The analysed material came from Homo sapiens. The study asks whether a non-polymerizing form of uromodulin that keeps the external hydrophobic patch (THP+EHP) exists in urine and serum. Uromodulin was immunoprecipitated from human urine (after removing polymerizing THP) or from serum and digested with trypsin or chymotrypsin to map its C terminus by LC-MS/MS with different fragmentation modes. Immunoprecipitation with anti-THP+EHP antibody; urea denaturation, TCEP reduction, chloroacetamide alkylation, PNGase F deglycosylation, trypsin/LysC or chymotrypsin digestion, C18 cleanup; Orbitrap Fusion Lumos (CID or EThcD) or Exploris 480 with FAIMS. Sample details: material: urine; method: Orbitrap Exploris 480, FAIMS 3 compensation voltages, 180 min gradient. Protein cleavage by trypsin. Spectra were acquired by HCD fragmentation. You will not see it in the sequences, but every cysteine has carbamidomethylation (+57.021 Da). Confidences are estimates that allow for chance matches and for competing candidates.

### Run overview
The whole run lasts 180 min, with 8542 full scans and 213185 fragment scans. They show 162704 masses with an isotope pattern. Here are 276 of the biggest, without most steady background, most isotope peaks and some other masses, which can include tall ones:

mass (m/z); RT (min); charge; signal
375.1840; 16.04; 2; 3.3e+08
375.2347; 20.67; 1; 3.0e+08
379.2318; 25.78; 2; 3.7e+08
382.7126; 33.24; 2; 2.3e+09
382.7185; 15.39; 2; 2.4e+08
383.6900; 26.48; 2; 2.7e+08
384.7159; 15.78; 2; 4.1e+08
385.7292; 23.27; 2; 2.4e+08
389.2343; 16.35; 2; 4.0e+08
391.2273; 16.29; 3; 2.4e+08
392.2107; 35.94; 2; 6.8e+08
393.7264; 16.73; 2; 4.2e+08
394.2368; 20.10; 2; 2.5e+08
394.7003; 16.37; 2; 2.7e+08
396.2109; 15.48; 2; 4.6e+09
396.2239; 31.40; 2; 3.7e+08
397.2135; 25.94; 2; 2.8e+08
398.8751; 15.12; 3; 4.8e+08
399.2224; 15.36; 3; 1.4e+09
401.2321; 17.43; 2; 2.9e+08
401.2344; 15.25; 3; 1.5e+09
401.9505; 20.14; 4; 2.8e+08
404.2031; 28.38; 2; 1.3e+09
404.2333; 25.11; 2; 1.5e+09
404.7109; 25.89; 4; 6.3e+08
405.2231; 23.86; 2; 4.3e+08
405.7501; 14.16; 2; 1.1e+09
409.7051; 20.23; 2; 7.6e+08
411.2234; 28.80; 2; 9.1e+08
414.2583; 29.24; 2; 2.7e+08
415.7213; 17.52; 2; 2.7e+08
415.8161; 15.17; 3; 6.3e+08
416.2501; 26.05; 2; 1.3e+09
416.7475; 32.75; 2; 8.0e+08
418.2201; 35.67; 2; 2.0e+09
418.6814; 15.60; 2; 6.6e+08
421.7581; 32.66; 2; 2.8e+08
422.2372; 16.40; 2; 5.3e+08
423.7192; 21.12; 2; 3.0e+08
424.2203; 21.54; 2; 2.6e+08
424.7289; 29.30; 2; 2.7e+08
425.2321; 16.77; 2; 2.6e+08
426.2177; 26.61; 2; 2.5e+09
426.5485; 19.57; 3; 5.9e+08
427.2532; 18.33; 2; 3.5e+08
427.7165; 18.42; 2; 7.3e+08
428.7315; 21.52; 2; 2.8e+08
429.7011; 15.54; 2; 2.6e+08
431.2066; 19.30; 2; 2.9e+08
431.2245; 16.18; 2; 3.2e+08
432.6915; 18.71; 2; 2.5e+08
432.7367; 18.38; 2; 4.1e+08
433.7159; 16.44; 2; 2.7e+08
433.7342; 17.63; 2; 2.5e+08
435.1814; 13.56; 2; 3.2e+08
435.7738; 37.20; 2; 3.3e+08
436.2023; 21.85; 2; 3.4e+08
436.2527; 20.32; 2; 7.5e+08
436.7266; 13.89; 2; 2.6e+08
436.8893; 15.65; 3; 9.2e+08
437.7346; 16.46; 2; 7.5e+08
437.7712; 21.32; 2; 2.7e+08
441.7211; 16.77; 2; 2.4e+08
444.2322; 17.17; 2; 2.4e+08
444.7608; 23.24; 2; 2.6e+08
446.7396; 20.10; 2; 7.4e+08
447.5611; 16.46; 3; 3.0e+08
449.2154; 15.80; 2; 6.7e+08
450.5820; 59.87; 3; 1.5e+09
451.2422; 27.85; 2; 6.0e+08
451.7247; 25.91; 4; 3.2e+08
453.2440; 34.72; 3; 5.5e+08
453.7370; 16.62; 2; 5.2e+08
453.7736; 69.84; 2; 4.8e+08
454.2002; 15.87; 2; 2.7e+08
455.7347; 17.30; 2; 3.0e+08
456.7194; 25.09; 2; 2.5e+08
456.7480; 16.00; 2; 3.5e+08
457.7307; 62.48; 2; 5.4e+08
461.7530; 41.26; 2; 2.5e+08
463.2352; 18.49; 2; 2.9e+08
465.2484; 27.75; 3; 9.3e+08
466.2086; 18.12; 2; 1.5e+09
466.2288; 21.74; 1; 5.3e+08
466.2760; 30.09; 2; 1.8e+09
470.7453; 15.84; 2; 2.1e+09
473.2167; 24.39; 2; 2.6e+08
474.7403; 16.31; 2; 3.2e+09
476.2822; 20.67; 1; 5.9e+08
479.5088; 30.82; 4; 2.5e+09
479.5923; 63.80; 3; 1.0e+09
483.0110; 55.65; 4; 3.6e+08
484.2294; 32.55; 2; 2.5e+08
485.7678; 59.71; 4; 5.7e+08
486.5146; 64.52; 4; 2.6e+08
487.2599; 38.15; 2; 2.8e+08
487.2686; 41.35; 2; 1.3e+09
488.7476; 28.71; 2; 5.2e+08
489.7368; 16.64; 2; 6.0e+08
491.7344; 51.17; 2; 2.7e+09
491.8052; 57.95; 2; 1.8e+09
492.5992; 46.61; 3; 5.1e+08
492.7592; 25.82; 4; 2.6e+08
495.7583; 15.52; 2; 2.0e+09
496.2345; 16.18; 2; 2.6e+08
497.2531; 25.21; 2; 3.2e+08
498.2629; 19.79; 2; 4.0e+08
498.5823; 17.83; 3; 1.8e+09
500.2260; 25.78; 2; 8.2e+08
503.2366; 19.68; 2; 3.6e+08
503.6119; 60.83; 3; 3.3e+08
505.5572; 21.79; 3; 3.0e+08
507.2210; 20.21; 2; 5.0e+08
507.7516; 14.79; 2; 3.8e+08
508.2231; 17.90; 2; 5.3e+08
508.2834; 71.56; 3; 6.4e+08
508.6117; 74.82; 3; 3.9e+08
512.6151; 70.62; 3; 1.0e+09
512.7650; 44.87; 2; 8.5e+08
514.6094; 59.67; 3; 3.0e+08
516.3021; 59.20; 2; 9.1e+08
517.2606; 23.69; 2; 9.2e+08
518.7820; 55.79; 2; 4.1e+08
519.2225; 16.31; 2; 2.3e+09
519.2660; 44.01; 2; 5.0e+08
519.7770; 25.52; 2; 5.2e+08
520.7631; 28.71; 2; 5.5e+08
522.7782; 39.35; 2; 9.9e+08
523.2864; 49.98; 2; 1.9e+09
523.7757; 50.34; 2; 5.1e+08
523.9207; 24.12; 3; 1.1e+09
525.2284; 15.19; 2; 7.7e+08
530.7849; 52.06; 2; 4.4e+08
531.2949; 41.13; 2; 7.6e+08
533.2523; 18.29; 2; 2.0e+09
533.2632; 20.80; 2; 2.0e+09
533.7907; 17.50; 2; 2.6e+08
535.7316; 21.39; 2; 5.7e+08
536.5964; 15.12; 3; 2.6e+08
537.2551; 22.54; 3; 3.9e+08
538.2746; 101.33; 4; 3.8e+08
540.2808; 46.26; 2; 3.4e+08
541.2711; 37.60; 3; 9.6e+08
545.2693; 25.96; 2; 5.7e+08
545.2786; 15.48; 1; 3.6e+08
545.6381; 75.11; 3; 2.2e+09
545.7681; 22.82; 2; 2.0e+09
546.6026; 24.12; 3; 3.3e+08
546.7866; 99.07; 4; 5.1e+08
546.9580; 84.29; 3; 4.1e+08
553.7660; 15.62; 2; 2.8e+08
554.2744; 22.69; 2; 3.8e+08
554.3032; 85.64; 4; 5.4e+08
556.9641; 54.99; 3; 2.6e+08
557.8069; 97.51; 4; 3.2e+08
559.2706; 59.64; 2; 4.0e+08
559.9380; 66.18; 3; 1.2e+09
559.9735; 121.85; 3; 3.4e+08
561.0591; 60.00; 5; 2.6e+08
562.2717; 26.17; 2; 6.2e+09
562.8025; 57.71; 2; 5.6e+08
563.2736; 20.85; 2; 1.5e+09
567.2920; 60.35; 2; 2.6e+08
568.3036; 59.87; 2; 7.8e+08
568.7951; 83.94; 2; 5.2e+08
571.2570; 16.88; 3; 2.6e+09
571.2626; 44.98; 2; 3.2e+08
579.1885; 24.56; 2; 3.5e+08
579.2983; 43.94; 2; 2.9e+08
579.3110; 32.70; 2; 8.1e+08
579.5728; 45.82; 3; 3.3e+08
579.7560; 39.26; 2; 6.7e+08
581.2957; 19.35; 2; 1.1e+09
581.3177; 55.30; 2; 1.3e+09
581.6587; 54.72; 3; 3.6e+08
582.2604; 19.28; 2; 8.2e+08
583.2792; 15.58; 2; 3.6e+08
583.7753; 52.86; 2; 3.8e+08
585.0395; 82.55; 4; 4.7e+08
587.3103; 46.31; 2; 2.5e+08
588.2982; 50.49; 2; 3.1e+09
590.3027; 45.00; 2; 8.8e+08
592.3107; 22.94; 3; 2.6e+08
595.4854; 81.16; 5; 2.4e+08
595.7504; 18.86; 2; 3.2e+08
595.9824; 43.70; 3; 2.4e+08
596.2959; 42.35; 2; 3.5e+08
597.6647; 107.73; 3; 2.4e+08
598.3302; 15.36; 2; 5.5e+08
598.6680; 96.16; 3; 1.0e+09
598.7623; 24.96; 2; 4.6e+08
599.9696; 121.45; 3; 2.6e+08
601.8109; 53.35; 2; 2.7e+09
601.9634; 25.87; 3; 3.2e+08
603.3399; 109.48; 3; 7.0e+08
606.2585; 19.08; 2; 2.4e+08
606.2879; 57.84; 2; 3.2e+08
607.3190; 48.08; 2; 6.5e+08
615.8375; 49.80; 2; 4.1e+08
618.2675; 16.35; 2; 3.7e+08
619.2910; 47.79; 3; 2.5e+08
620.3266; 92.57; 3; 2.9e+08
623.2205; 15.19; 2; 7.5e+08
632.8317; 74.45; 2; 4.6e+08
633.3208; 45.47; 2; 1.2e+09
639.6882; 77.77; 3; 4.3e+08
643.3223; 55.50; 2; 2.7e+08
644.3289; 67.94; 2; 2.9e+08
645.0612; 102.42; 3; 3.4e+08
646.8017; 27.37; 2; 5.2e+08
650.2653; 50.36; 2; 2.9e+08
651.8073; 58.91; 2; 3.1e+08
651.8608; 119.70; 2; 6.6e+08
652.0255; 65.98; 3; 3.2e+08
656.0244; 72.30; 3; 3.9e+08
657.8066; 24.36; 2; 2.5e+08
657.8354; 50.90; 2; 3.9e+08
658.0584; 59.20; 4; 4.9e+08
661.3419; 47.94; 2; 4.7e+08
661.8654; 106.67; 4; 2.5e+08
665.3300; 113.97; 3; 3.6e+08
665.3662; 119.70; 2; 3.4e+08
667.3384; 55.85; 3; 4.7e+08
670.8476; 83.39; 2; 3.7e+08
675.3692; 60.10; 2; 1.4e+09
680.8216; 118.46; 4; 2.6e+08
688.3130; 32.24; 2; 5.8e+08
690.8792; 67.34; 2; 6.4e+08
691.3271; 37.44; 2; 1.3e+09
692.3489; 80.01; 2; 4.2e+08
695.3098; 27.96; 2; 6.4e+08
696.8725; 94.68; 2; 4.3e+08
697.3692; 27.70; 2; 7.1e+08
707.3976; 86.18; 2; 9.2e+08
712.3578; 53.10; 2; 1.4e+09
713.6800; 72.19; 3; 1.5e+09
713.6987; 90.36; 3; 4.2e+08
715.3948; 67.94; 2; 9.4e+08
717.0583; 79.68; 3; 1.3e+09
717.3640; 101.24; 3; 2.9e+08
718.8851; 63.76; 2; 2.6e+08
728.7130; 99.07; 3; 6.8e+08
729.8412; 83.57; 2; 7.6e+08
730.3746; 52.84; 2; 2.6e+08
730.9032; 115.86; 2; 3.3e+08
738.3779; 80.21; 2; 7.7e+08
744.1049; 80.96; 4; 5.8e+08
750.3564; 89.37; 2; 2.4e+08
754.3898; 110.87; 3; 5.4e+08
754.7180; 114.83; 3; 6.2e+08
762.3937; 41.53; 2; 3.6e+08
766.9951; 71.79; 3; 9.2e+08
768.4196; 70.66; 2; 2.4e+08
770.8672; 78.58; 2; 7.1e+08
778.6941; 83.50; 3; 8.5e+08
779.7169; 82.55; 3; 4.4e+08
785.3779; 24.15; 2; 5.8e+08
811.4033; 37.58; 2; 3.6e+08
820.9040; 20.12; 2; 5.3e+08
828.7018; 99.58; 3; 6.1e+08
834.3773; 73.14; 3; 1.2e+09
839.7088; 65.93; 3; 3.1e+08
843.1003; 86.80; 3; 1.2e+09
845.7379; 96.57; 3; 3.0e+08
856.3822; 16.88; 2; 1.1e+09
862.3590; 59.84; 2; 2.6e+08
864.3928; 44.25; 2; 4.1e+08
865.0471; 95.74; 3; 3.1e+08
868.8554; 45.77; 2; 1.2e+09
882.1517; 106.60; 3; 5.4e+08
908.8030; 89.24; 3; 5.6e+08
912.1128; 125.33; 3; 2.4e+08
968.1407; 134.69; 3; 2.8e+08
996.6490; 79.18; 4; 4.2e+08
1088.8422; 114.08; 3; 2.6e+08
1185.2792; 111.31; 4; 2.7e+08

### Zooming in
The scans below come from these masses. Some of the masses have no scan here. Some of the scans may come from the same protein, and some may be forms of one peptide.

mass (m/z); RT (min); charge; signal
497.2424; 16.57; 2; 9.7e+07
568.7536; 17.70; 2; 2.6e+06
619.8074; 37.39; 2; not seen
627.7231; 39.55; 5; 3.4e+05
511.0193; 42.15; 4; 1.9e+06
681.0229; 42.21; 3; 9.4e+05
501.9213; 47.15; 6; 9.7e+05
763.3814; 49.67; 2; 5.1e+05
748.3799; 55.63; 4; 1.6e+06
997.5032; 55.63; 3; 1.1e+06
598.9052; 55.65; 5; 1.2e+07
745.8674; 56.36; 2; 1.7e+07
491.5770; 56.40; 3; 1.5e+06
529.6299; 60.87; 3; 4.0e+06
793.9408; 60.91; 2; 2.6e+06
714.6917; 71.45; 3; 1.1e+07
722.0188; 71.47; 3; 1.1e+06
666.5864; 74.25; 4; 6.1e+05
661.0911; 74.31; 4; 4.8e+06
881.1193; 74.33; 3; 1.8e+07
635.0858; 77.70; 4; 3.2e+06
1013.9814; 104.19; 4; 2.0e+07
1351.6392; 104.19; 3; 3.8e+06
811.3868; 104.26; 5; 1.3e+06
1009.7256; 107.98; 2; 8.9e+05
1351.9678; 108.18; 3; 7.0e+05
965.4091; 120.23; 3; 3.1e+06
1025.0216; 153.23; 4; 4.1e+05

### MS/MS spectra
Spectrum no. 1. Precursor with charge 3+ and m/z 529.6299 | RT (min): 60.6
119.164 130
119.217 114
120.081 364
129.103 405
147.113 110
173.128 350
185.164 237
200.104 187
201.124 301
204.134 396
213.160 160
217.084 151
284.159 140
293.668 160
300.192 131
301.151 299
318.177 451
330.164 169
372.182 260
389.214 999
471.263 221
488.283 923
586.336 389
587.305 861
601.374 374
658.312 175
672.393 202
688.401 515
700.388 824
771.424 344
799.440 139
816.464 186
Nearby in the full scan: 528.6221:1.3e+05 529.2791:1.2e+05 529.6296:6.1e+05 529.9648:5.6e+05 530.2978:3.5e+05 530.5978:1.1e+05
Candidate peptides:
1. KELSEIAQSIVANGK [very high]
Fragment ions: 129.10 y1-H2O | 147.11 y1 | 173.13 internal LS-CO | 185.16 internal IV-CO | 200.10 internal AQ | 201.12 internal LS | 204.13 y2 | 213.16 internal IV | 217.08 internal SE | 300.19 internal SIV | 301.15 y3-NH3 | 318.18 y3 | 330.16 internal ELS | 372.18 y4-NH3 | 389.21 y4 | 471.26 y5-NH3 | 488.28 y5 | 587.31 b5 | 601.37 y6 | 672.39 a6 | 688.40 y7 | 700.39 b6 | 771.42 b7 | 799.44 y8-NH3 | 816.46 y8

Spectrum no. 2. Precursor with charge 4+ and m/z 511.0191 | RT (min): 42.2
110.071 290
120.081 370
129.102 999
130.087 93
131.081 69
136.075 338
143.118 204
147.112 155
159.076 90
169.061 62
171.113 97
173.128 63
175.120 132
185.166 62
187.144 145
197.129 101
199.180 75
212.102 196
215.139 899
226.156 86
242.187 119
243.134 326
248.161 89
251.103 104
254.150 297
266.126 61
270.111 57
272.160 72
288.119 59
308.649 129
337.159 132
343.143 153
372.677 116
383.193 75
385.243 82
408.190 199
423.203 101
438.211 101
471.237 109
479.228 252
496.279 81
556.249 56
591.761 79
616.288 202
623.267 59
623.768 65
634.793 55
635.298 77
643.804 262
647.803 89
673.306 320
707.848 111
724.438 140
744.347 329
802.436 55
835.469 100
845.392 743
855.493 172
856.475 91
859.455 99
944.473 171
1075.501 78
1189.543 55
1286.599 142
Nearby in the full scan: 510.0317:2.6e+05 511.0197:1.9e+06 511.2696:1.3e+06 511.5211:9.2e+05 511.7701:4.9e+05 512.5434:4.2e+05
Candidate peptides:
1. LEGTLLKPNMVTAGHACTK [very high]
Fragment ions: 110.07 H immonium | 129.10 y1-H2O | 130.09 y1-NH3 | 131.08 internal GT-CO | 147.11 y1 | 159.08 internal GT | 212.10 internal PN | 215.14 a2 | 226.16 internal KP | 242.19 internal LK | 243.13 b2 | 248.16 y2 | 266.13 internal AGH | 270.11 internal EGT-H2O | 272.16 a3 | 288.12 internal EGT | 308.65 y5^2 | 337.16 y6^2 | 343.14 internal PNM | 372.68 y7^2 | 383.19 b4-H2O | 385.24 internal GTLL | 408.19 y3 | 423.20 y8^2 | 471.24 internal KPNM | 479.23 y4 | 496.28 b5-H2O | 616.29 y5 | 634.79 y12-H2O^2 | 635.30 y12-NH3^2 | 643.80 y12^2 | 673.31 y6 | 707.85 y13^2 | 744.35 y7 | 845.39 y8 | 944.47 y9 | 1075.50 y10 | 1189.54 y11 | 1286.60 y12

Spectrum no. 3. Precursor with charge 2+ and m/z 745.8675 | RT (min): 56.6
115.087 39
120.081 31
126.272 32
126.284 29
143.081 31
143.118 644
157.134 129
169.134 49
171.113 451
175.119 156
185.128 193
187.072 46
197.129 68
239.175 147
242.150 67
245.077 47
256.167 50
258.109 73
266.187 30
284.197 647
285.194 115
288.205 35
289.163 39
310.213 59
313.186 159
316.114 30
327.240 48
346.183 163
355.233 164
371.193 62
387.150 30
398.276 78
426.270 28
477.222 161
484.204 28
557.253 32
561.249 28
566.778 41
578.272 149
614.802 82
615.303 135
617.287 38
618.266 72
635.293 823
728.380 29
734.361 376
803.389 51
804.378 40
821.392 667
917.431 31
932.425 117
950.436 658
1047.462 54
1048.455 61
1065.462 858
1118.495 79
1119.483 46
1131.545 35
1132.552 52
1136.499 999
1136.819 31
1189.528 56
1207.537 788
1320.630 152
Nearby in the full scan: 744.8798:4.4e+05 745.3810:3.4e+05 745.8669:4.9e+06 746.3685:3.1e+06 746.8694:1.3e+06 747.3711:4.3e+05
Candidate peptides:
1. GILAADESVGTMGNR [very high]
Fragment ions: 115.09 internal AA-CO | 143.08 internal AA | 143.12 a2 | 157.13 internal LA-CO | 171.11 b2 | 175.12 y1 | 185.13 internal LA | 187.07 internal AD | 245.08 internal DE | 256.17 internal LAA | 258.11 internal AAD | 266.19 b3-H2O | 284.20 b3 | 289.16 y2 | 316.11 internal ADE | 327.24 a4 | 346.18 y3 | 355.23 b4 | 371.19 internal LAAD | 387.15 internal AADE | 398.28 a5 | 426.27 b5 | 477.22 y4 | 561.25 y5-NH3 | 578.27 y5 | 617.29 y6-H2O | 618.27 y6-NH3 | 635.29 y6 | 734.36 y7 | 803.39 y8-H2O | 821.39 y8 | 932.43 y9-H2O | 950.44 y9 | 1065.46 y10 | 1118.50 y11-H2O | 1119.48 y11-NH3 | 1136.50 y11 | 1189.53 y12-H2O | 1207.54 y12 | 1320.63 y13

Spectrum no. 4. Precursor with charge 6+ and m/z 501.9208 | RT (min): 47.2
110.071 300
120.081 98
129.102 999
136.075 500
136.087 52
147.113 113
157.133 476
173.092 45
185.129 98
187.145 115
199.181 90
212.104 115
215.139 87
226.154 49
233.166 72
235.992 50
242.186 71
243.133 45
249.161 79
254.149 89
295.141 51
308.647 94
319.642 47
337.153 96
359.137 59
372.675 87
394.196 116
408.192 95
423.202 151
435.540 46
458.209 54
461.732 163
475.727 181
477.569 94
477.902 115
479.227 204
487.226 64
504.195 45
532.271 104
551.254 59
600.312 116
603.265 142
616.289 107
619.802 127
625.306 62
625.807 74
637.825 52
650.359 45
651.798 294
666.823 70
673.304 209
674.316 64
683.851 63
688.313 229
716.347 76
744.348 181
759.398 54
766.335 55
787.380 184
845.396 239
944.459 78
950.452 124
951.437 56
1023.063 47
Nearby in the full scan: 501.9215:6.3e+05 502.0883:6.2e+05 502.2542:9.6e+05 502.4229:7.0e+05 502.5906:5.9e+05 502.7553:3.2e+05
Compared with scan 2, this peptide measures about 965.43 Da heavier. Recurring here: that scan's y5^2, y6, y6^2, y7, y7^2, y8, y8^2 and y9.
Candidate peptides:
1. ALNDHHVYLEGTLLKPNM[Oxidation]VTAGHACTK [very high]
Fragment ions: 110.07 H immonium | 129.10 y1-H2O | 136.08 Y immonium | 147.11 y1 | 157.13 a2 | 173.09 internal TA | 185.13 b2 | 187.15 internal TL-CO | 212.10 internal PN | 215.14 internal TL | 226.15 internal KP | 242.19 internal LK | 243.13 internal LE | 308.65 y5^2 | 337.15 y6^2 | 359.14 internal PNM[Oxidation] | 372.68 y7^2 | 394.20 b7^2 | 408.19 y3 | 423.20 y8^2 | 458.21 internal PNM[Oxidation]V | 475.73 b8^2 | 477.57 y13^3 | 477.90 y13^3+i | 479.23 y4 | 504.20 internal NDHH | 532.27 b9^2 | 551.25 b5 | 603.27 y11^2 | 616.29 y5 | 619.80 y12-CH4SO^2 | 625.31 b11^2 | 625.81 b11^2+i | 651.80 y12^2 | 666.82 b12-H2O^2 | 673.30 y6 | 688.31 b6 | 744.35 y7 | 787.38 b7 | 845.40 y8 | 944.46 y9 | 950.45 b8

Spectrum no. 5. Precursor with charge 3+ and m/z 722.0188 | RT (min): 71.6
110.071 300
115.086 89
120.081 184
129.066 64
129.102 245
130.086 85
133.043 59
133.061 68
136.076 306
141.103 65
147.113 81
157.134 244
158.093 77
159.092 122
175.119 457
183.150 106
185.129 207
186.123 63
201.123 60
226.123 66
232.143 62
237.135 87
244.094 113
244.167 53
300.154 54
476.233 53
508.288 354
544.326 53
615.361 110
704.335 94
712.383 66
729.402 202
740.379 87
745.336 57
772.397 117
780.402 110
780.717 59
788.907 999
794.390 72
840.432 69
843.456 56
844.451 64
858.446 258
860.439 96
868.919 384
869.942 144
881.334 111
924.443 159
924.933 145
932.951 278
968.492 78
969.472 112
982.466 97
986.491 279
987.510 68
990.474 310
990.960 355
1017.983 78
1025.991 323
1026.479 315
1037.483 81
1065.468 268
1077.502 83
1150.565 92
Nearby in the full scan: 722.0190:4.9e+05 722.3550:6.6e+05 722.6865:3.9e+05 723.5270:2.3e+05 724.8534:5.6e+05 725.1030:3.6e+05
Candidate peptides: none found

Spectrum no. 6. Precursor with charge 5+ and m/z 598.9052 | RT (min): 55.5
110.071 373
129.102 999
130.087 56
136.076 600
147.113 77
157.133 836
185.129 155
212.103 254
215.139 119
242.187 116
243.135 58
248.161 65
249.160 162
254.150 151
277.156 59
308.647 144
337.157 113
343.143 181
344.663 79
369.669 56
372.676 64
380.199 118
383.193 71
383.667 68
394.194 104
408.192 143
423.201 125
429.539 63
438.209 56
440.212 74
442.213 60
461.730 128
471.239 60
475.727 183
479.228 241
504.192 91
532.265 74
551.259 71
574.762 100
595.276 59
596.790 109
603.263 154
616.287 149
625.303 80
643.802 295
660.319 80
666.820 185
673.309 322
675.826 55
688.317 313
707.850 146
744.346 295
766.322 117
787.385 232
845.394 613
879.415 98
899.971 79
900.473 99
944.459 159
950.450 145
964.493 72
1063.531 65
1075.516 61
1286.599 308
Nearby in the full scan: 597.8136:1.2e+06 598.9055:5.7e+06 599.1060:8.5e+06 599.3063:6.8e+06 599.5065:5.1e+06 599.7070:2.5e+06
Relative to scan 4, the neutral mass is about 15.99 Da lighter. Recurring here: that scan's y5^2, y6, y6^2, y7, y7^2, y8, y8^2 and y9. Shifted by that mass, divided by the ion's charge: that scan's y11^2 to 595.28, y12^2 to 643.80.
Candidate peptides:
1. ALNDHHVYLEGTLLKPNMVTAGHACTK [very high]
Fragment ions: 110.07 H immonium | 129.10 y1-H2O | 130.09 y1-NH3 | 136.08 Y immonium | 147.11 y1 | 157.13 a2 | 185.13 b2 | 212.10 internal PN | 215.14 internal TL | 242.19 internal LK | 243.14 internal LE | 248.16 y2 | 249.16 internal YL-CO | 277.16 internal YL | 308.65 y5^2 | 337.16 y6^2 | 343.14 internal PNM | 344.66 b6^2 | 372.68 y7^2 | 394.19 b7^2 | 408.19 y3 | 423.20 y8^2 | 429.54 y12^3 | 442.21 internal PNMV | 471.24 internal KPNM | 475.73 b8^2 | 479.23 y4 | 504.19 internal NDHH | 532.27 b9^2 | 551.26 b5 | 595.28 y11^2 | 596.79 b10^2 | 616.29 y5 | 625.30 b11^2 | 643.80 y12^2 | 660.32 a6 | 666.82 b12-H2O^2 | 673.31 y6 | 675.83 b12^2 | 688.32 b6 | 707.85 y13^2 | 744.35 y7 | 787.39 b7 | 845.39 y8 | 899.97 y17^2 | 900.47 y17^2+i | 944.46 y9 | 950.45 b8 | 964.49 y18^2 | 1063.53 b9 | 1286.60 y12

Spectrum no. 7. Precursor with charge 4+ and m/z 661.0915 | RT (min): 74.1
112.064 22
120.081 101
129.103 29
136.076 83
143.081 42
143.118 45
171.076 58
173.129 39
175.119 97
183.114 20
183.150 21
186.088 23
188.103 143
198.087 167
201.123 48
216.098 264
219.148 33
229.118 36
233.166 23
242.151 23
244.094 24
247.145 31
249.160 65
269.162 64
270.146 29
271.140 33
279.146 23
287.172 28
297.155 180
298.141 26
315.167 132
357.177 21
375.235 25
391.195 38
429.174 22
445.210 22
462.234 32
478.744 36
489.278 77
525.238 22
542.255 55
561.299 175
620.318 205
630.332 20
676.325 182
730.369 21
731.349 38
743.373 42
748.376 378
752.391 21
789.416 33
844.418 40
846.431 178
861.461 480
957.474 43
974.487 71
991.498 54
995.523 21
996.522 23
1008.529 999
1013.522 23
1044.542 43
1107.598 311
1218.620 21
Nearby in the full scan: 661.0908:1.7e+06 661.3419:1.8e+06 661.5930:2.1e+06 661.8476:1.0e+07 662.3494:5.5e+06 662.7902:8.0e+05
Candidate peptides:
1. LDQGGAPLAGTNKETTIQGLDGLSER [high]
Fragment ions: 175.12 y1 | 201.12 a2 | 229.12 b2 | 357.18 b3 | 391.20 y3 | 478.74 y9-H2O^2 | 525.24 b6-NH3 | 542.26 b6 | 561.30 y5 | 676.33 y6 | 752.39 b8 | 789.42 y7 | 846.43 y8 | 957.47 y9-NH3 | 974.49 y9

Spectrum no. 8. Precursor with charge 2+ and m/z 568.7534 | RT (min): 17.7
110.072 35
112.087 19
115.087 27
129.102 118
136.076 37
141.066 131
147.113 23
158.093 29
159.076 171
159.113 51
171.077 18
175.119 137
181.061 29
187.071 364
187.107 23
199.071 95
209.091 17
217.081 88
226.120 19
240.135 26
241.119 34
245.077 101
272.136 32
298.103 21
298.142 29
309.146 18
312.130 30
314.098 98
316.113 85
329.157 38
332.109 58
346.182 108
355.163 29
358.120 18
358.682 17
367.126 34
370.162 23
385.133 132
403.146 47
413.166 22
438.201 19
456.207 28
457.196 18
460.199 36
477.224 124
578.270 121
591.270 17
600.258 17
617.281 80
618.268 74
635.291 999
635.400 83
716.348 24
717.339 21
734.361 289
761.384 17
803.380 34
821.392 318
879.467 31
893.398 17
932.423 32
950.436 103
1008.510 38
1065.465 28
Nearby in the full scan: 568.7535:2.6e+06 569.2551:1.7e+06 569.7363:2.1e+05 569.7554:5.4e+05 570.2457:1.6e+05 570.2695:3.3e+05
Against scan 3, this peptide measures about 354.23 Da lighter. The peaks in common include scan 3's y3, y4, y5, y6, y7, y8, y9 and y10.
Candidate peptides:
1. ADESVGTMGNR [very high]
Fragment ions: 112.09 R-NH3 immonium | 158.09 y1-NH3 | 159.08 a2 | 159.11 internal SV-CO | 175.12 y1 | 187.07 b2 | 187.11 internal SV | 199.07 internal ES-H2O | 217.08 internal ES | 245.08 internal DE | 272.14 y2-NH3 | 298.10 b3-H2O | 309.15 y6-H2O^2 | 314.10 internal DES-H2O | 316.11 b3 | 329.16 y3-NH3 | 332.11 internal DES | 346.18 y3 | 358.68 y7-H2O^2 | 385.13 b4-H2O | 403.15 b4 | 460.20 y4-NH3 | 477.22 y4 | 578.27 y5 | 617.28 y6-H2O | 618.27 y6-NH3 | 635.29 y6 | 716.35 y7-H2O | 717.34 y7-NH3 | 734.36 y7 | 803.38 y8-H2O | 821.39 y8 | 932.42 y9-H2O | 950.44 y9 | 1065.47 y10

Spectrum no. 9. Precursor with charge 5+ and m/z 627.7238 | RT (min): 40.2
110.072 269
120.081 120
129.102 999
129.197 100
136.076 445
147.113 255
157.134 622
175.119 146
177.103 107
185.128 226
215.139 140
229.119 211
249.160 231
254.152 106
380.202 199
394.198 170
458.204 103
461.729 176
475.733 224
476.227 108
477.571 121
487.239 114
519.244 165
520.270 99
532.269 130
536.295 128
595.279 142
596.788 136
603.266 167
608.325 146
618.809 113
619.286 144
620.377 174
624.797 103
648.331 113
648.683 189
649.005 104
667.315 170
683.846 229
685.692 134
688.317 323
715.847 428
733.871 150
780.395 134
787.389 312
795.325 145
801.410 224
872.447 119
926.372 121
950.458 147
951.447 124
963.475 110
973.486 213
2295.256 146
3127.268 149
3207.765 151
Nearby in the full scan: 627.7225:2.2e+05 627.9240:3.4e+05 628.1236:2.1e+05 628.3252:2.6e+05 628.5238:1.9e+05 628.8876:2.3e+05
Relative to scan 4, this peptide measures about 128.10 Da heavier. Shared peaks include scan 4's b2, b6, b7, b7^2, b8, b8^2, b9^2 and y1. Moved by the same mass, divided by the ion's charge: scan 4's y3 to 536.30 (y4 here), y6 to 801.41 (y7 here), y7 to 872.45 (y8 here), y8 to 973.49 (y9 here), y11^2 to 667.32 (y12^2 here).
Candidate peptides:
1. ALNDHHVYLEGTLLKPNM[Oxidation]VTAGHACTKK [very high]
Fragment ions: 110.07 H immonium | 129.10 y1-H2O | 136.08 Y immonium | 147.11 y1 | 157.13 a2 | 185.13 b2 | 215.14 internal TL | 394.20 b7^2 | 475.73 b8^2 | 477.57 y13^3 | 487.24 y9^2 | 520.27 y14^3 | 532.27 b9^2 | 536.30 y4 | 596.79 b10^2 | 667.32 y12^2 | 683.85 y13-CH4SO^2 | 688.32 b6 | 715.85 y13^2 | 780.40 b14-NH3^2 | 787.39 b7 | 801.41 y7 | 872.45 y8 | 950.46 b8 | 973.49 y9

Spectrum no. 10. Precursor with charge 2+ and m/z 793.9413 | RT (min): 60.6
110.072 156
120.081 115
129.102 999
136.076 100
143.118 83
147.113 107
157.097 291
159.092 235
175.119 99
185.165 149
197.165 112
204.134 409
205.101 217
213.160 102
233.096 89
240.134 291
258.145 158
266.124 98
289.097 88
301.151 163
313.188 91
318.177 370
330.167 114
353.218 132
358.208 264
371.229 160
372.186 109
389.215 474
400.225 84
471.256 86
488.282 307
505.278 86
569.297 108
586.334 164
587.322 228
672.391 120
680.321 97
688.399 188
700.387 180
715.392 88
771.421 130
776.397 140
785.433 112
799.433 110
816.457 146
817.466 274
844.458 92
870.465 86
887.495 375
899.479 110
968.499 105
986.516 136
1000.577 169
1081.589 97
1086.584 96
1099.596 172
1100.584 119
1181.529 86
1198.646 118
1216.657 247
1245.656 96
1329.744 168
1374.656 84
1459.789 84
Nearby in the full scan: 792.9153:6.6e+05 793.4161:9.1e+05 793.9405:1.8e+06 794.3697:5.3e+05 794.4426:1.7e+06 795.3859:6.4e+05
Same neutral mass as scan 1, at another charge and at about the same time. Recurring here: that scan's b7, y1, y2, y3, y4, y5, y7 and y8.
Candidate peptides:
1. KELSEIAQSIVANGK [very high]
Fragment ions: 129.10 y1-H2O | 147.11 y1 | 185.17 internal IV-CO | 204.13 y2 | 213.16 internal IV | 240.13 b2-H2O | 258.15 b2 | 301.15 y3-NH3 | 313.19 internal IAQ | 318.18 y3 | 330.17 internal ELS | 353.22 b3-H2O | 371.23 b3 | 372.19 y4-NH3 | 389.22 y4 | 471.26 y5-NH3 | 488.28 y5 | 569.30 b5-H2O | 672.39 a6 | 688.40 y7 | 700.39 b6 | 771.42 b7 | 785.43 p-NH3^2 | 799.43 y8-NH3 | 816.46 y8 | 870.47 y9-NH3 | 887.50 y9 | 899.48 b8 | 968.50 b9-H2O | 986.52 b9 | 1000.58 y10 | 1081.59 b10-H2O | 1099.60 b10 | 1216.66 y12 | 1329.74 y13

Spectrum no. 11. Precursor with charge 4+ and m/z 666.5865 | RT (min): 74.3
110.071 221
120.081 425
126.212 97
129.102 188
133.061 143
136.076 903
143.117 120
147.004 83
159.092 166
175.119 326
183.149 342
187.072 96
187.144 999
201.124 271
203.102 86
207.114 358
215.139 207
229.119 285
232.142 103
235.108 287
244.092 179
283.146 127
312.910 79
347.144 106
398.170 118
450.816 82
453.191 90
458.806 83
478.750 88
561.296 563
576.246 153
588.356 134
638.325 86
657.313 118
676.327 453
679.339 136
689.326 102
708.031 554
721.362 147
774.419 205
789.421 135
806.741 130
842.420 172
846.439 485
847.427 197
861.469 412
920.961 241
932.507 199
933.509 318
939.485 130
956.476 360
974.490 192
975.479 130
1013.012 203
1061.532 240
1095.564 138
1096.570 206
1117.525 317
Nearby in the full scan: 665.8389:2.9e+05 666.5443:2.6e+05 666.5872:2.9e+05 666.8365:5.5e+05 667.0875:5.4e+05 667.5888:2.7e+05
Candidate peptides:
1. LDQGGAPLAGTNKETTIQGLDGLSER, carrying a sodium ion in place of a proton (+21.982 Da) at an undetermined site [low]
Fragment ions: 175.12 y1 | 201.12 a2 | 229.12 b2 | 478.75 y9-H2O^2 | 561.30 y5 | 676.33 y6 | 708.03 y20^3 | 789.42 y7 | 846.44 y8 | 920.96 y17^2 | 956.48 y18^2 | 974.49 y9 | 1013.01 y19^2 | 1061.53 y20^2 | 1095.56 b12

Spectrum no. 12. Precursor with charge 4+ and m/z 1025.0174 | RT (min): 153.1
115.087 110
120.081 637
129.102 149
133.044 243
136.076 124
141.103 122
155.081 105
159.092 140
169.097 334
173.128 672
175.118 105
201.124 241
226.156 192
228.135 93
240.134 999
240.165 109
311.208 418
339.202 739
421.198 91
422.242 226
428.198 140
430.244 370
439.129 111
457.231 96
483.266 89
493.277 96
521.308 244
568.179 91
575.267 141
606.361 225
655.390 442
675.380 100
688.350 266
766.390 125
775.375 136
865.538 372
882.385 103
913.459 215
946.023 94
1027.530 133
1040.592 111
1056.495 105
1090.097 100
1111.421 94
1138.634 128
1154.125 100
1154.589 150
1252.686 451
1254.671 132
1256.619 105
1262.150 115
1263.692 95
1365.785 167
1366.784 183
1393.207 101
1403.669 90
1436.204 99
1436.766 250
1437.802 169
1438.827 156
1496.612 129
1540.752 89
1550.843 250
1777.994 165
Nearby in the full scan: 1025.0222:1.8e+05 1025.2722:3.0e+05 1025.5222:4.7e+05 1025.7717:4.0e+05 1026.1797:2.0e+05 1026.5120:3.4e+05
Candidate peptides:
1. TVPAAVPGICFLSGGM[Oxidation]SEEDATLNLNAINLCPLPKPWK [high]
Fragment ions: 120.08 F immonium | 129.10 y1-H2O | 133.04 C(cam) immonium | 159.09 W immonium | 173.13 a2 | 201.12 b2 | 240.13 internal PAA | 339.20 internal VPAA | 422.24 b5-H2O | 428.20 internal PGIC | 430.24 y3 | 493.28 internal PAAVPG | 521.31 b6-H2O | 575.27 internal PGICF | 655.39 y5 | 675.38 b8-H2O | 688.35 internal PGICFL | 865.54 y7 | 946.02 y16^2 | 1138.63 y9 | 1154.13 y20^2 | 1154.59 y31^3 | 1252.69 y10 | 1262.15 y22^2 | 1365.79 y11 | 1366.78 y11+i | 1436.20 y26^2 | 1550.84 y13 | 1777.99 y15

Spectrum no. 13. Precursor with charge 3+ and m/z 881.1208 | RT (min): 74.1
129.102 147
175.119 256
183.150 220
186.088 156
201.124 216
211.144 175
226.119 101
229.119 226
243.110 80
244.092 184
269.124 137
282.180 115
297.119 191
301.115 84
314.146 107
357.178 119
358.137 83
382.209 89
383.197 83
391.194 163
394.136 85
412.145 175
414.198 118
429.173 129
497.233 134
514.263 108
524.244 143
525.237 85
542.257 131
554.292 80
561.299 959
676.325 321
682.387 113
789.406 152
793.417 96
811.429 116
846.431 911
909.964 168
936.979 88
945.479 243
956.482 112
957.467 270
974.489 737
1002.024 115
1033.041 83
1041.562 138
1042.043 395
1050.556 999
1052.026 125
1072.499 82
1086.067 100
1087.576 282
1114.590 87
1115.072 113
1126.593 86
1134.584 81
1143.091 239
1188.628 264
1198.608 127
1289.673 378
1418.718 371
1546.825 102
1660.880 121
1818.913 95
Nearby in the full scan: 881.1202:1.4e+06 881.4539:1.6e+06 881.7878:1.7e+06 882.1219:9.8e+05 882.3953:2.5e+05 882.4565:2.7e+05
The same neutral mass as scan 7, at another charge and at about the same time. The peaks in common include that scan's b6, y1, y3, y5, y6, y7, y8 and y9.
Candidate peptides:
1. LDQGGAPLAGTNKETTIQGLDGLSER [very high]
Fragment ions: 175.12 y1 | 183.15 internal PL-CO | 186.09 internal QG | 201.12 a2 | 211.14 internal PL | 226.12 internal GAP | 229.12 b2 | 243.11 internal QGG | 244.09 internal DQ | 282.18 internal APL | 301.12 internal DQG | 314.15 internal QGGA | 357.18 b3 | 358.14 internal DQGG | 391.19 y3 | 414.20 b4 | 514.26 a6 | 524.24 b6-H2O | 525.24 b6-NH3 | 542.26 b6 | 554.29 internal PLAGTN | 561.30 y5 | 676.33 y6 | 789.41 y7 | 846.43 y8 | 909.96 y17^2 | 936.98 y18-NH3^2 | 945.48 y18^2 | 956.48 y9-H2O | 957.47 y9-NH3 | 974.49 y9 | 1002.02 y19^2 | 1042.04 y20-NH3^2 | 1050.56 y20^2 | 1086.07 y21^2 | 1087.58 y10 | 1114.59 y22^2 | 1134.58 y23-NH3^2 | 1143.09 y23^2 | 1188.63 y11 | 1198.61 y24-NH3^2 | 1289.67 y12 | 1418.72 y13 | 1546.83 y14 | 1818.91 y17

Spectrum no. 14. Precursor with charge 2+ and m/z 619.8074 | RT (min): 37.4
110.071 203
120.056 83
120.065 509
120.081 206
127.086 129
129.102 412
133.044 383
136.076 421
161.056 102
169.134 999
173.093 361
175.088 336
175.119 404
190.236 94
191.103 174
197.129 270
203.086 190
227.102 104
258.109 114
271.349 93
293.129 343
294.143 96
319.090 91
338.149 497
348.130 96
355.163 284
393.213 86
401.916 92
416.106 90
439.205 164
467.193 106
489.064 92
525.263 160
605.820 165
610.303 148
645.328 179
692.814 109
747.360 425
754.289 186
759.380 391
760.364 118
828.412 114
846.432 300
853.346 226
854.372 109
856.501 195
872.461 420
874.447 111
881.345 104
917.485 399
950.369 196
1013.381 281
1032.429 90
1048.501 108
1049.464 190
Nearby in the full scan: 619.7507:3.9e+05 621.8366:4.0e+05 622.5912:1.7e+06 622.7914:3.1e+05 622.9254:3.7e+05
Candidate peptides:
1. KYTPEQVAMAT [very high]
Fragment ions: 120.07 y1 | 136.08 Y immonium | 173.09 y2-H2O | 191.10 y2 | 355.16 internal PEQ | 393.21 b3 | 525.26 internal PEQVA | 747.36 b6 | 828.41 b7-H2O | 846.43 b7 | 917.49 b8 | 1048.50 b9

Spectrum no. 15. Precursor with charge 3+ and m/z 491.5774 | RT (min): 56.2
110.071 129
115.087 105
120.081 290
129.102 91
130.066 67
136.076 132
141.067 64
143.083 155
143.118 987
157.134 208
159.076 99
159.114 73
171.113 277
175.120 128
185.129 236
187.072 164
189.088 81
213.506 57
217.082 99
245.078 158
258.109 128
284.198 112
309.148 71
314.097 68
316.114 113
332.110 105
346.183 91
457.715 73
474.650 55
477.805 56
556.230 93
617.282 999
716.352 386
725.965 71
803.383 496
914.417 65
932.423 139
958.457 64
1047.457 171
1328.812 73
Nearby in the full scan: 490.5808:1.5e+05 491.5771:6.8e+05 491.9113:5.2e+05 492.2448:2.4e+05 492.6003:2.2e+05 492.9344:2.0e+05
Compared with scan 3, this peptide measures about 18.01 Da lighter. The peaks in common include scan 3's b2, b3, y1 and y3. Shifted by that mass: scan 3's y6 to 617.28, y7 to 716.35, y8 to 803.38, y9 to 932.42, y10 to 1047.46.
Candidate peptides:
1. GILAADESVGT[Dehydrated]MGNR [high]
Fragment ions: 115.09 internal AA-CO | 141.07 internal GT[Dehydrated] | 143.08 internal AA | 143.12 a2 | 157.13 internal LA-CO | 159.08 internal AD-CO | 171.11 b2 | 175.12 y1 | 185.13 internal LA | 187.07 internal AD | 189.09 internal ES-CO | 217.08 internal ES | 245.08 internal DE | 258.11 internal AAD | 284.20 b3 | 309.15 y6^2 | 314.10 internal DES-H2O | 316.11 internal ADE | 332.11 internal DES | 346.18 y3 | 457.72 y9-H2O^2 | 617.28 y6 | 716.35 y7 | 803.38 y8 | 914.42 y9-H2O | 932.42 y9 | 1047.46 y10

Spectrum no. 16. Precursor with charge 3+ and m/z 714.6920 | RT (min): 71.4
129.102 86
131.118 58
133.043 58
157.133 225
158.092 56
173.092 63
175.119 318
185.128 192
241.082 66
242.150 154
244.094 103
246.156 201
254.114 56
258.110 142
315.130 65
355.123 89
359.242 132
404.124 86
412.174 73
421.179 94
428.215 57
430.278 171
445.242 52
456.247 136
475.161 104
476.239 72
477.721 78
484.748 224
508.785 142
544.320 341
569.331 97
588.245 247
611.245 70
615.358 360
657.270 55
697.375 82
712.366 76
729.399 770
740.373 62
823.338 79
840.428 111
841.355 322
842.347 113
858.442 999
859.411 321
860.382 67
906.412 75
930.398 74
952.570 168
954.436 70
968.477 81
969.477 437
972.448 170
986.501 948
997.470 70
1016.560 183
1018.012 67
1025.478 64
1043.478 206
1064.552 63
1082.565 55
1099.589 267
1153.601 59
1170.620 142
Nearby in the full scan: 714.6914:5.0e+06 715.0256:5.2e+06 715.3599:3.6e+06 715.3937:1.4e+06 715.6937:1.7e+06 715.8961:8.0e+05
Candidate peptides:
1. IADQCPSSLAIQENANALAR [very high]
Fragment ions: 133.04 C(cam) immonium | 157.13 a2 | 158.09 y1-NH3 | 175.12 y1 | 185.13 b2 | 242.15 internal IQ | 244.09 internal DQ | 246.16 y2 | 258.11 internal QE | 315.13 internal ADQ | 359.24 y3 | 404.12 internal DQC | 428.22 b4 | 430.28 y4 | 456.25 internal PSSLA | 475.16 internal ADQC | 484.75 y9-H2O^2 | 544.32 y5 | 569.33 internal PSSLAI | 588.25 b5 | 615.36 y6 | 712.37 y7-NH3 | 729.40 y7 | 840.43 y8-H2O | 841.36 b8-H2O | 858.44 y8 | 954.44 b9-H2O | 969.48 y9-NH3 | 972.45 b9 | 986.50 y9 | 1025.48 b10-H2O | 1043.48 b10 | 1082.57 y10-NH3 | 1099.59 y10 | 1153.60 y11-NH3 | 1170.62 y11

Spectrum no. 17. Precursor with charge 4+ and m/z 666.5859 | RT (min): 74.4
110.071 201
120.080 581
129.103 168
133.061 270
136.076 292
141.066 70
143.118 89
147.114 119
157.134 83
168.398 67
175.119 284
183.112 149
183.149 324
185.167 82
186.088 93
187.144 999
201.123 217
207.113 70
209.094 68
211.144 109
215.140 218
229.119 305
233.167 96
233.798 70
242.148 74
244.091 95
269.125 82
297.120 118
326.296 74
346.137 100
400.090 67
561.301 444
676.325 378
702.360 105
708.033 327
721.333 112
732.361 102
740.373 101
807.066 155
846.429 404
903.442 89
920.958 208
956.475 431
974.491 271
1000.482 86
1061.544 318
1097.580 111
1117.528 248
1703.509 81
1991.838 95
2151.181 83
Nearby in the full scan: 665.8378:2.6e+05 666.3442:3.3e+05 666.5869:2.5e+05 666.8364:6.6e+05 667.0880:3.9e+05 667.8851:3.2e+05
Candidate peptides:
1. LDQGGAPLAGTNKETTIQGLDGLSER with a sodium ion in place of a proton (+21.982 Da) (unlocalised) [low]
Fragment ions: 175.12 y1 | 186.09 internal GGA | 201.12 a2 | 229.12 b2 | 242.15 internal LAG | 561.30 y5 | 676.33 y6 | 708.03 y20^3 | 846.43 y8 | 920.96 y17^2 | 956.48 y18^2 | 974.49 y9 | 1061.54 y20^2

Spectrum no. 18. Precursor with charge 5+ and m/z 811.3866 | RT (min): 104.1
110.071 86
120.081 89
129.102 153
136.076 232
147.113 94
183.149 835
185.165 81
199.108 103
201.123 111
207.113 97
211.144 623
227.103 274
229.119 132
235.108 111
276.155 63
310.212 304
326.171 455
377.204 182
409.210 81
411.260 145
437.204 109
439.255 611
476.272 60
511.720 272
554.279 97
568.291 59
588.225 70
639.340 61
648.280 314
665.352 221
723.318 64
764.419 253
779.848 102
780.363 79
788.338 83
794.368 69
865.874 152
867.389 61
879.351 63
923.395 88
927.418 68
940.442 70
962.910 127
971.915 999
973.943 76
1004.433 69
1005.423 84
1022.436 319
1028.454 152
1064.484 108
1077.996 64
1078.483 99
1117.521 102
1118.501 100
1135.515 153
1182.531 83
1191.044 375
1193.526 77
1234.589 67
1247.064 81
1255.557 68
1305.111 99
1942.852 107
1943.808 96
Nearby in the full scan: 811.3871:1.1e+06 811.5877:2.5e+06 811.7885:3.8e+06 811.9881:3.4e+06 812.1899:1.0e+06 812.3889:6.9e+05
Candidate peptides:
1. YASICQQNGLVPIVEPEVIPDGDHDLEHCQYVTEK [very high]
Fragment ions: 110.07 H immonium | 129.10 y1-H2O | 136.08 Y immonium | 147.11 y1 | 183.15 internal PI-CO | 199.11 internal EP-CO | 201.12 internal SI | 207.11 a2 | 211.14 internal PI | 227.10 internal EP | 229.12 internal VE | 235.11 b2 | 276.16 y2 | 310.21 internal LVP | 326.17 internal VEP | 377.20 y3 | 439.26 internal PIVE | 476.27 y4 | 639.34 y5 | 648.28 y16^3 | 665.35 internal PIVEPE | 723.32 b6 | 779.85 y12^2 | 794.37 y20^3 | 865.87 y14^2 | 923.40 y15^2 | 927.42 y7 | 940.44 y24^3 | 962.91 y16-H2O^2 | 971.92 y16^2 | 1004.43 b9-H2O | 1005.42 b9-NH3 | 1022.44 b9 | 1028.45 y17^2 | 1064.48 y8 | 1078.00 y18^2 | 1117.52 b10-H2O | 1118.50 b10-NH3 | 1135.52 b10 | 1182.53 y20-NH3^2 | 1191.04 y20^2 | 1193.53 y9 | 1234.59 b11 | 1247.06 y21-NH3^2 | 1255.56 y21^2 | 1305.11 y22^2 | 1942.85 y16

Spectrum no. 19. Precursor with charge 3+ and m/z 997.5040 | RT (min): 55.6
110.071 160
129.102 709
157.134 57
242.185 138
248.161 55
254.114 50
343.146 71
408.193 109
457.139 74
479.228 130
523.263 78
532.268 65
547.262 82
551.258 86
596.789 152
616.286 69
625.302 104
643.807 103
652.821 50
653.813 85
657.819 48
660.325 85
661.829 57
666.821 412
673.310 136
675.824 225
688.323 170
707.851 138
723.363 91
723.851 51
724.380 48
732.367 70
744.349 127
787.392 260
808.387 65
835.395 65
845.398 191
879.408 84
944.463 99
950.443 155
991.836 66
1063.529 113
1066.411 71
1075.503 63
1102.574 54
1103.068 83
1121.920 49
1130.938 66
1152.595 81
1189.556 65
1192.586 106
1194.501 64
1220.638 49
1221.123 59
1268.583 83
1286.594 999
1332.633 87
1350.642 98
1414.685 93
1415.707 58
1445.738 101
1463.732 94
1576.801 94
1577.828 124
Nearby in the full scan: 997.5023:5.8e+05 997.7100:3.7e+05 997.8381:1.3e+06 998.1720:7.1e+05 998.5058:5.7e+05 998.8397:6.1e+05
The same neutral mass as scan 6, in a different charge state and at about the same time. The peaks in common include scan 6's y5, y6, y7, y8, y9, y12, y12^2 and y13^2.
Candidate peptides:
1. ALNDHHVYLEGTLLKPNMVTAGHACTK [very high]
Fragment ions: 110.07 H immonium | 129.10 y1-H2O | 157.13 a2 | 242.19 internal LK | 248.16 y2 | 343.15 internal PNM | 408.19 y3 | 479.23 y4 | 523.26 b9-H2O^2 | 532.27 b9^2 | 551.26 b5 | 596.79 b10^2 | 616.29 y5 | 625.30 b11^2 | 643.81 y12^2 | 660.33 a6 | 666.82 b12-H2O^2 | 673.31 y6 | 675.82 b12^2 | 688.32 b6 | 707.85 y13^2 | 723.36 b13-H2O^2 | 723.85 b13-NH3^2 | 732.37 b13^2 | 744.35 y7 | 787.39 b7 | 845.40 y8 | 944.46 y9 | 950.44 b8 | 991.84 p-NH3^3 | 1063.53 b9 | 1075.50 y10 | 1102.57 y20^2 | 1103.07 y20^2+i | 1189.56 y11 | 1192.59 b10 | 1220.64 y22^2 | 1268.58 y12-H2O | 1286.59 y12 | 1332.63 b12-H2O | 1350.64 b12 | 1414.69 y13 | 1445.74 b13-H2O | 1463.73 b13 | 1576.80 b14

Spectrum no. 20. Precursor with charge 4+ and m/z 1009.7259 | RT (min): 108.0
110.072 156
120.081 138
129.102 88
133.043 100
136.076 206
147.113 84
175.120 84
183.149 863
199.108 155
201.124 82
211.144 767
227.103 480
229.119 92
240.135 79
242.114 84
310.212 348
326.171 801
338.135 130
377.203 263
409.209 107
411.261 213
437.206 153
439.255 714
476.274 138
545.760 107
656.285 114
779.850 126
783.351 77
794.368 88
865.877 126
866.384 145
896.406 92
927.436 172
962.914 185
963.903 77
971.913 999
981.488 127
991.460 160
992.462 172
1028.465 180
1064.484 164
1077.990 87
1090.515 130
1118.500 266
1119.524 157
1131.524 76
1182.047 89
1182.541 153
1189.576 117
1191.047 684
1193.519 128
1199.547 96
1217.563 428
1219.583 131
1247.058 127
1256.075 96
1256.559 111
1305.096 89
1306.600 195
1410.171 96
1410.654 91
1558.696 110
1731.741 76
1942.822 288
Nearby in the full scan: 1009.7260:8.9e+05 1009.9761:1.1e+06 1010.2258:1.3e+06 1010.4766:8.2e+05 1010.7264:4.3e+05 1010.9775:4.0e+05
Candidate peptides:
1. YASICQQN[Ammonia-loss]GLVPIVEPEVIPDGDHDLEHCQYVTEK [low]
2. YASICQ[Ammonia-loss]QNGLVPIVEPEVIPDGDHDLEHCQYVTEK [very low]
3. YASICQQ[Ammonia-loss]NGLVPIVEPEVIPDGDHDLEHCQYVTEK [very low]
Fragment ions (first sequence): 110.07 H immonium | 129.10 y1-H2O | 133.04 C(cam) immonium | 136.08 Y immonium | 147.11 y1 | 183.15 internal PI-CO | 199.11 internal EP-CO | 201.12 internal SI | 211.14 internal PI | 227.10 internal EP | 229.12 internal VE | 310.21 internal LVP | 326.17 internal VEP | 377.20 y3 | 439.26 internal PIVE | 476.27 y4 | 779.85 y12^2 | 794.37 y20^3 | 865.88 y14^2 | 866.38 y14^2+i | 927.44 y7 | 962.91 y16-H2O^2 | 971.91 y16^2 | 1028.47 y17^2 | 1064.48 y8 | 1077.99 y18^2 | 1090.52 b29^3 | 1118.50 b10 | 1182.05 y20-H2O^2 | 1182.54 y20-NH3^2 | 1189.58 a11 | 1191.05 y20^2 | 1193.52 y9 | 1199.55 b11-H2O | 1217.56 b11 | 1247.06 y21-NH3^2 | 1305.10 y22^2 | 1306.60 y10 | 1410.17 y24^2 | 1410.65 b13-NH3 | 1558.70 y12 | 1942.82 y16

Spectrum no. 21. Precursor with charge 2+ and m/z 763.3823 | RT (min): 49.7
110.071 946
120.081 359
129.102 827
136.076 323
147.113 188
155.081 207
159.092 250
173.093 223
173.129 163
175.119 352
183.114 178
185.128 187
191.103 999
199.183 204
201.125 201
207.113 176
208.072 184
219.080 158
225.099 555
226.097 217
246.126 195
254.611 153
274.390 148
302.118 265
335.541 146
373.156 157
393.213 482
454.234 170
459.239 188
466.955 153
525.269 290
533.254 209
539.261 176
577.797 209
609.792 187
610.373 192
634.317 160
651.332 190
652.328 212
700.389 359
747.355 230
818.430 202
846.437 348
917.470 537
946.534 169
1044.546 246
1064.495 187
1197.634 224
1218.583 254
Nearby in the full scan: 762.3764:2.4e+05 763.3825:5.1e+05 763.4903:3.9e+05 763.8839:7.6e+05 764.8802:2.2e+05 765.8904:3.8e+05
Relative to scan 14, this peptide measures about 287.15 Da heavier. The peaks in common include scan 14's b3, b7 and b8.
Candidate peptides:
1. KYTPEQVAM[Oxidation]ATVTA [high]
Fragment ions: 136.08 Y immonium | 173.09 y2-H2O | 191.10 y2 | 393.21 b3 | 459.24 b8^2 | 525.27 internal PEQVA | 609.79 b11-H2O^2 | 846.44 b7 | 917.47 b8 | 1064.50 b9 | 1218.58 b11-H2O

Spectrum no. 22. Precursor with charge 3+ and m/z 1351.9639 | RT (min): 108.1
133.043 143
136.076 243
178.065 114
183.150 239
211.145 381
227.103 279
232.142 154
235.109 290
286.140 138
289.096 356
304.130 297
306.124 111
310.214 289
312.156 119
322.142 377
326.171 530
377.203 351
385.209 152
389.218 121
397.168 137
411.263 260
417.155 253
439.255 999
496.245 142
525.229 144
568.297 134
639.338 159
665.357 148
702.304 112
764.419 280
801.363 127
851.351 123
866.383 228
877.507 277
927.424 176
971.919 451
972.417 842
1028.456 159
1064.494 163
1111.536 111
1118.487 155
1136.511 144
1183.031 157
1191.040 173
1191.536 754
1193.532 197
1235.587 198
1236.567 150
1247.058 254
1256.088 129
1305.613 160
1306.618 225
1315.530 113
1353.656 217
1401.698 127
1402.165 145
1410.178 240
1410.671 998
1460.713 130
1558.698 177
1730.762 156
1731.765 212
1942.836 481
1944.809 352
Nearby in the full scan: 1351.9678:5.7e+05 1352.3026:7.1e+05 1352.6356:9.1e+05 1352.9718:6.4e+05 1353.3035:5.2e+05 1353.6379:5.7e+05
Against scan 18, this peptide measures about 0.97 Da heavier. Shared peaks include scan 18's y5, y7, y8, y9, y16, y16^2, y17^2 and y20^2. Shifted by that mass: scan 18's b10 to 1136.51, b11 to 1235.59.
Candidate peptides:
1. YASICQQN[Deamidated]GLVPIVEPEVIPDGDHDLEHCQYVTEK [moderate]
Fragment ions: 133.04 C(cam) immonium | 136.08 Y immonium | 235.11 b2 | 286.14 internal N[Deamidated]GL | 304.13 b3-H2O | 310.21 internal LVP | 322.14 b3 | 326.17 internal VEP | 377.20 y3 | 385.21 internal N[Deamidated]GLV | 417.16 internal CQQ | 439.26 internal PIVE | 639.34 y5 | 665.36 internal PIVEPE | 702.30 y11-H2O^2 | 927.42 y7 | 971.92 y16^2 | 972.42 y16^2+i | 1028.46 y17^2 | 1064.49 y8 | 1118.49 b10-H2O | 1136.51 b10 | 1191.04 y20^2 | 1193.53 y9 | 1235.59 b11 | 1247.06 y21-NH3^2 | 1306.62 y10 | 1410.18 y24^2 | 1558.70 y12 | 1730.76 y14 | 1731.77 y14+i | 1942.84 y16

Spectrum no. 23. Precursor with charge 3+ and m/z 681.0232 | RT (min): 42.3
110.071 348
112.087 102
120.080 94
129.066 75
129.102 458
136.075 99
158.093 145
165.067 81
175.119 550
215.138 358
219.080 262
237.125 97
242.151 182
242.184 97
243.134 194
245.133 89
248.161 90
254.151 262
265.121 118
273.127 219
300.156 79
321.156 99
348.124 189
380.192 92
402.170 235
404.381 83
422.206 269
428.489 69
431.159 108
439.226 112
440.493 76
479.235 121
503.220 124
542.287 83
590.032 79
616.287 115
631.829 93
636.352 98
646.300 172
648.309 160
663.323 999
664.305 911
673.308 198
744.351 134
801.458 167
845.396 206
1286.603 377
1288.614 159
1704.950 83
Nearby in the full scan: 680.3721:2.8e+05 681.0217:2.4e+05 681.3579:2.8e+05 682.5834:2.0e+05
Same neutral mass as scan 2, at another charge and at about the same time. Shared peaks include that scan's b2, y2, y4, y5, y6, y7, y8 and y12.
Candidate peptides:
1. LEGTLLKPNMVTAGHACTK [very high]
Fragment ions: 110.07 H immonium | 129.10 y1-H2O | 215.14 a2 | 243.13 b2 | 248.16 y2 | 300.16 b3 | 479.24 y4 | 616.29 y5 | 673.31 y6 | 744.35 y7 | 845.40 y8 | 1286.60 y12

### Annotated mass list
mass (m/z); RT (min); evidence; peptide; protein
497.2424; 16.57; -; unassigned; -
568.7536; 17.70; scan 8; ADESVGTMGNR; ALDOB
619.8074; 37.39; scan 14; KYTPEQVAMAT; ALDOB
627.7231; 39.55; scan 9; ALNDHHVYLEGTLLKPNM[Oxidation]VTAGHACTKK; ALDOB
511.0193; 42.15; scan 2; LEGTLLKPNMVTAGHACTK; ALDOB
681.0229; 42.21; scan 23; LEGTLLKPNMVTAGHACTK; ALDOB
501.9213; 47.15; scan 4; ALNDHHVYLEGTLLKPNM[Oxidation]VTAGHACTK; ALDOB
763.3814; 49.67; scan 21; KYTPEQVAM[Oxidation]ATVTA; ALDOB
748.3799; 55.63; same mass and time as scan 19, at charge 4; ALNDHHVYLEGTLLKPNMVTAGHACTK; ALDOB
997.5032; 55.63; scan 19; ALNDHHVYLEGTLLKPNMVTAGHACTK; ALDOB
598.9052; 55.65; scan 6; ALNDHHVYLEGTLLKPNMVTAGHACTK; ALDOB
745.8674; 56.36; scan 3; GILAADESVGTMGNR; ALDOB
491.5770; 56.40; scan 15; GILAADESVGT[Dehydrated]MGNR; ALDOB
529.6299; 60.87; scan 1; KELSEIAQSIVANGK; ALDOB
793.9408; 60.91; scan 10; KELSEIAQSIVANGK; ALDOB
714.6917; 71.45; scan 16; IADQCPSSLAIQENANALAR; ALDOB
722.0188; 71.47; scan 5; unassigned; -
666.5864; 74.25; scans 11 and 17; LDQGGAPLAGTNKETTIQGLDGLSER and a sodium ion in place of a proton (+21.982 Da), position not fixed by the fragments (only a guess); ALDOB, if the peptide is right
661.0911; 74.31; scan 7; LDQGGAPLAGTNKETTIQGLDGLSER; ALDOB
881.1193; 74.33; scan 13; LDQGGAPLAGTNKETTIQGLDGLSER; ALDOB
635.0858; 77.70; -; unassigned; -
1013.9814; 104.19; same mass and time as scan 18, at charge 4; YASICQQNGLVPIVEPEVIPDGDHDLEHCQYVTEK; ALDOB
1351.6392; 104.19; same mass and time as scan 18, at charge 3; YASICQQNGLVPIVEPEVIPDGDHDLEHCQYVTEK; ALDOB
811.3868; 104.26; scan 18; YASICQQNGLVPIVEPEVIPDGDHDLEHCQYVTEK; ALDOB
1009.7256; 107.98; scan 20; YASICQQN[Ammonia-loss]GLVPIVEPEVIPDGDHDLEHCQYVTEK (only a guess); ALDOB, if the peptide is right
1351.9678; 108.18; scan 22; YASICQQN[Deamidated]GLVPIVEPEVIPDGDHDLEHCQYVTEK (uncertain); ALDOB, if the peptide is right
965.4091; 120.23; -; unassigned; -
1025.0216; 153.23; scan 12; TVPAAVPGICFLSGGM[Oxidation]SEEDATLNLNAINLCPLPKPWK; ALDOB

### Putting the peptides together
- Scans 1, 2, 3, 4, 6, 7, 8, 9, 10, 12, 13, 14, 15, 16, 18, 19, 21 and 23: 12 peptides of Fructose-bisphosphate aldolase B (ALDOB, P05062). These scans cover residues 14-43, 109-134, 154-208, 216-256 and 260-297 of its 364 residues. Scans 11, 17, 20 and 22 may belong here too.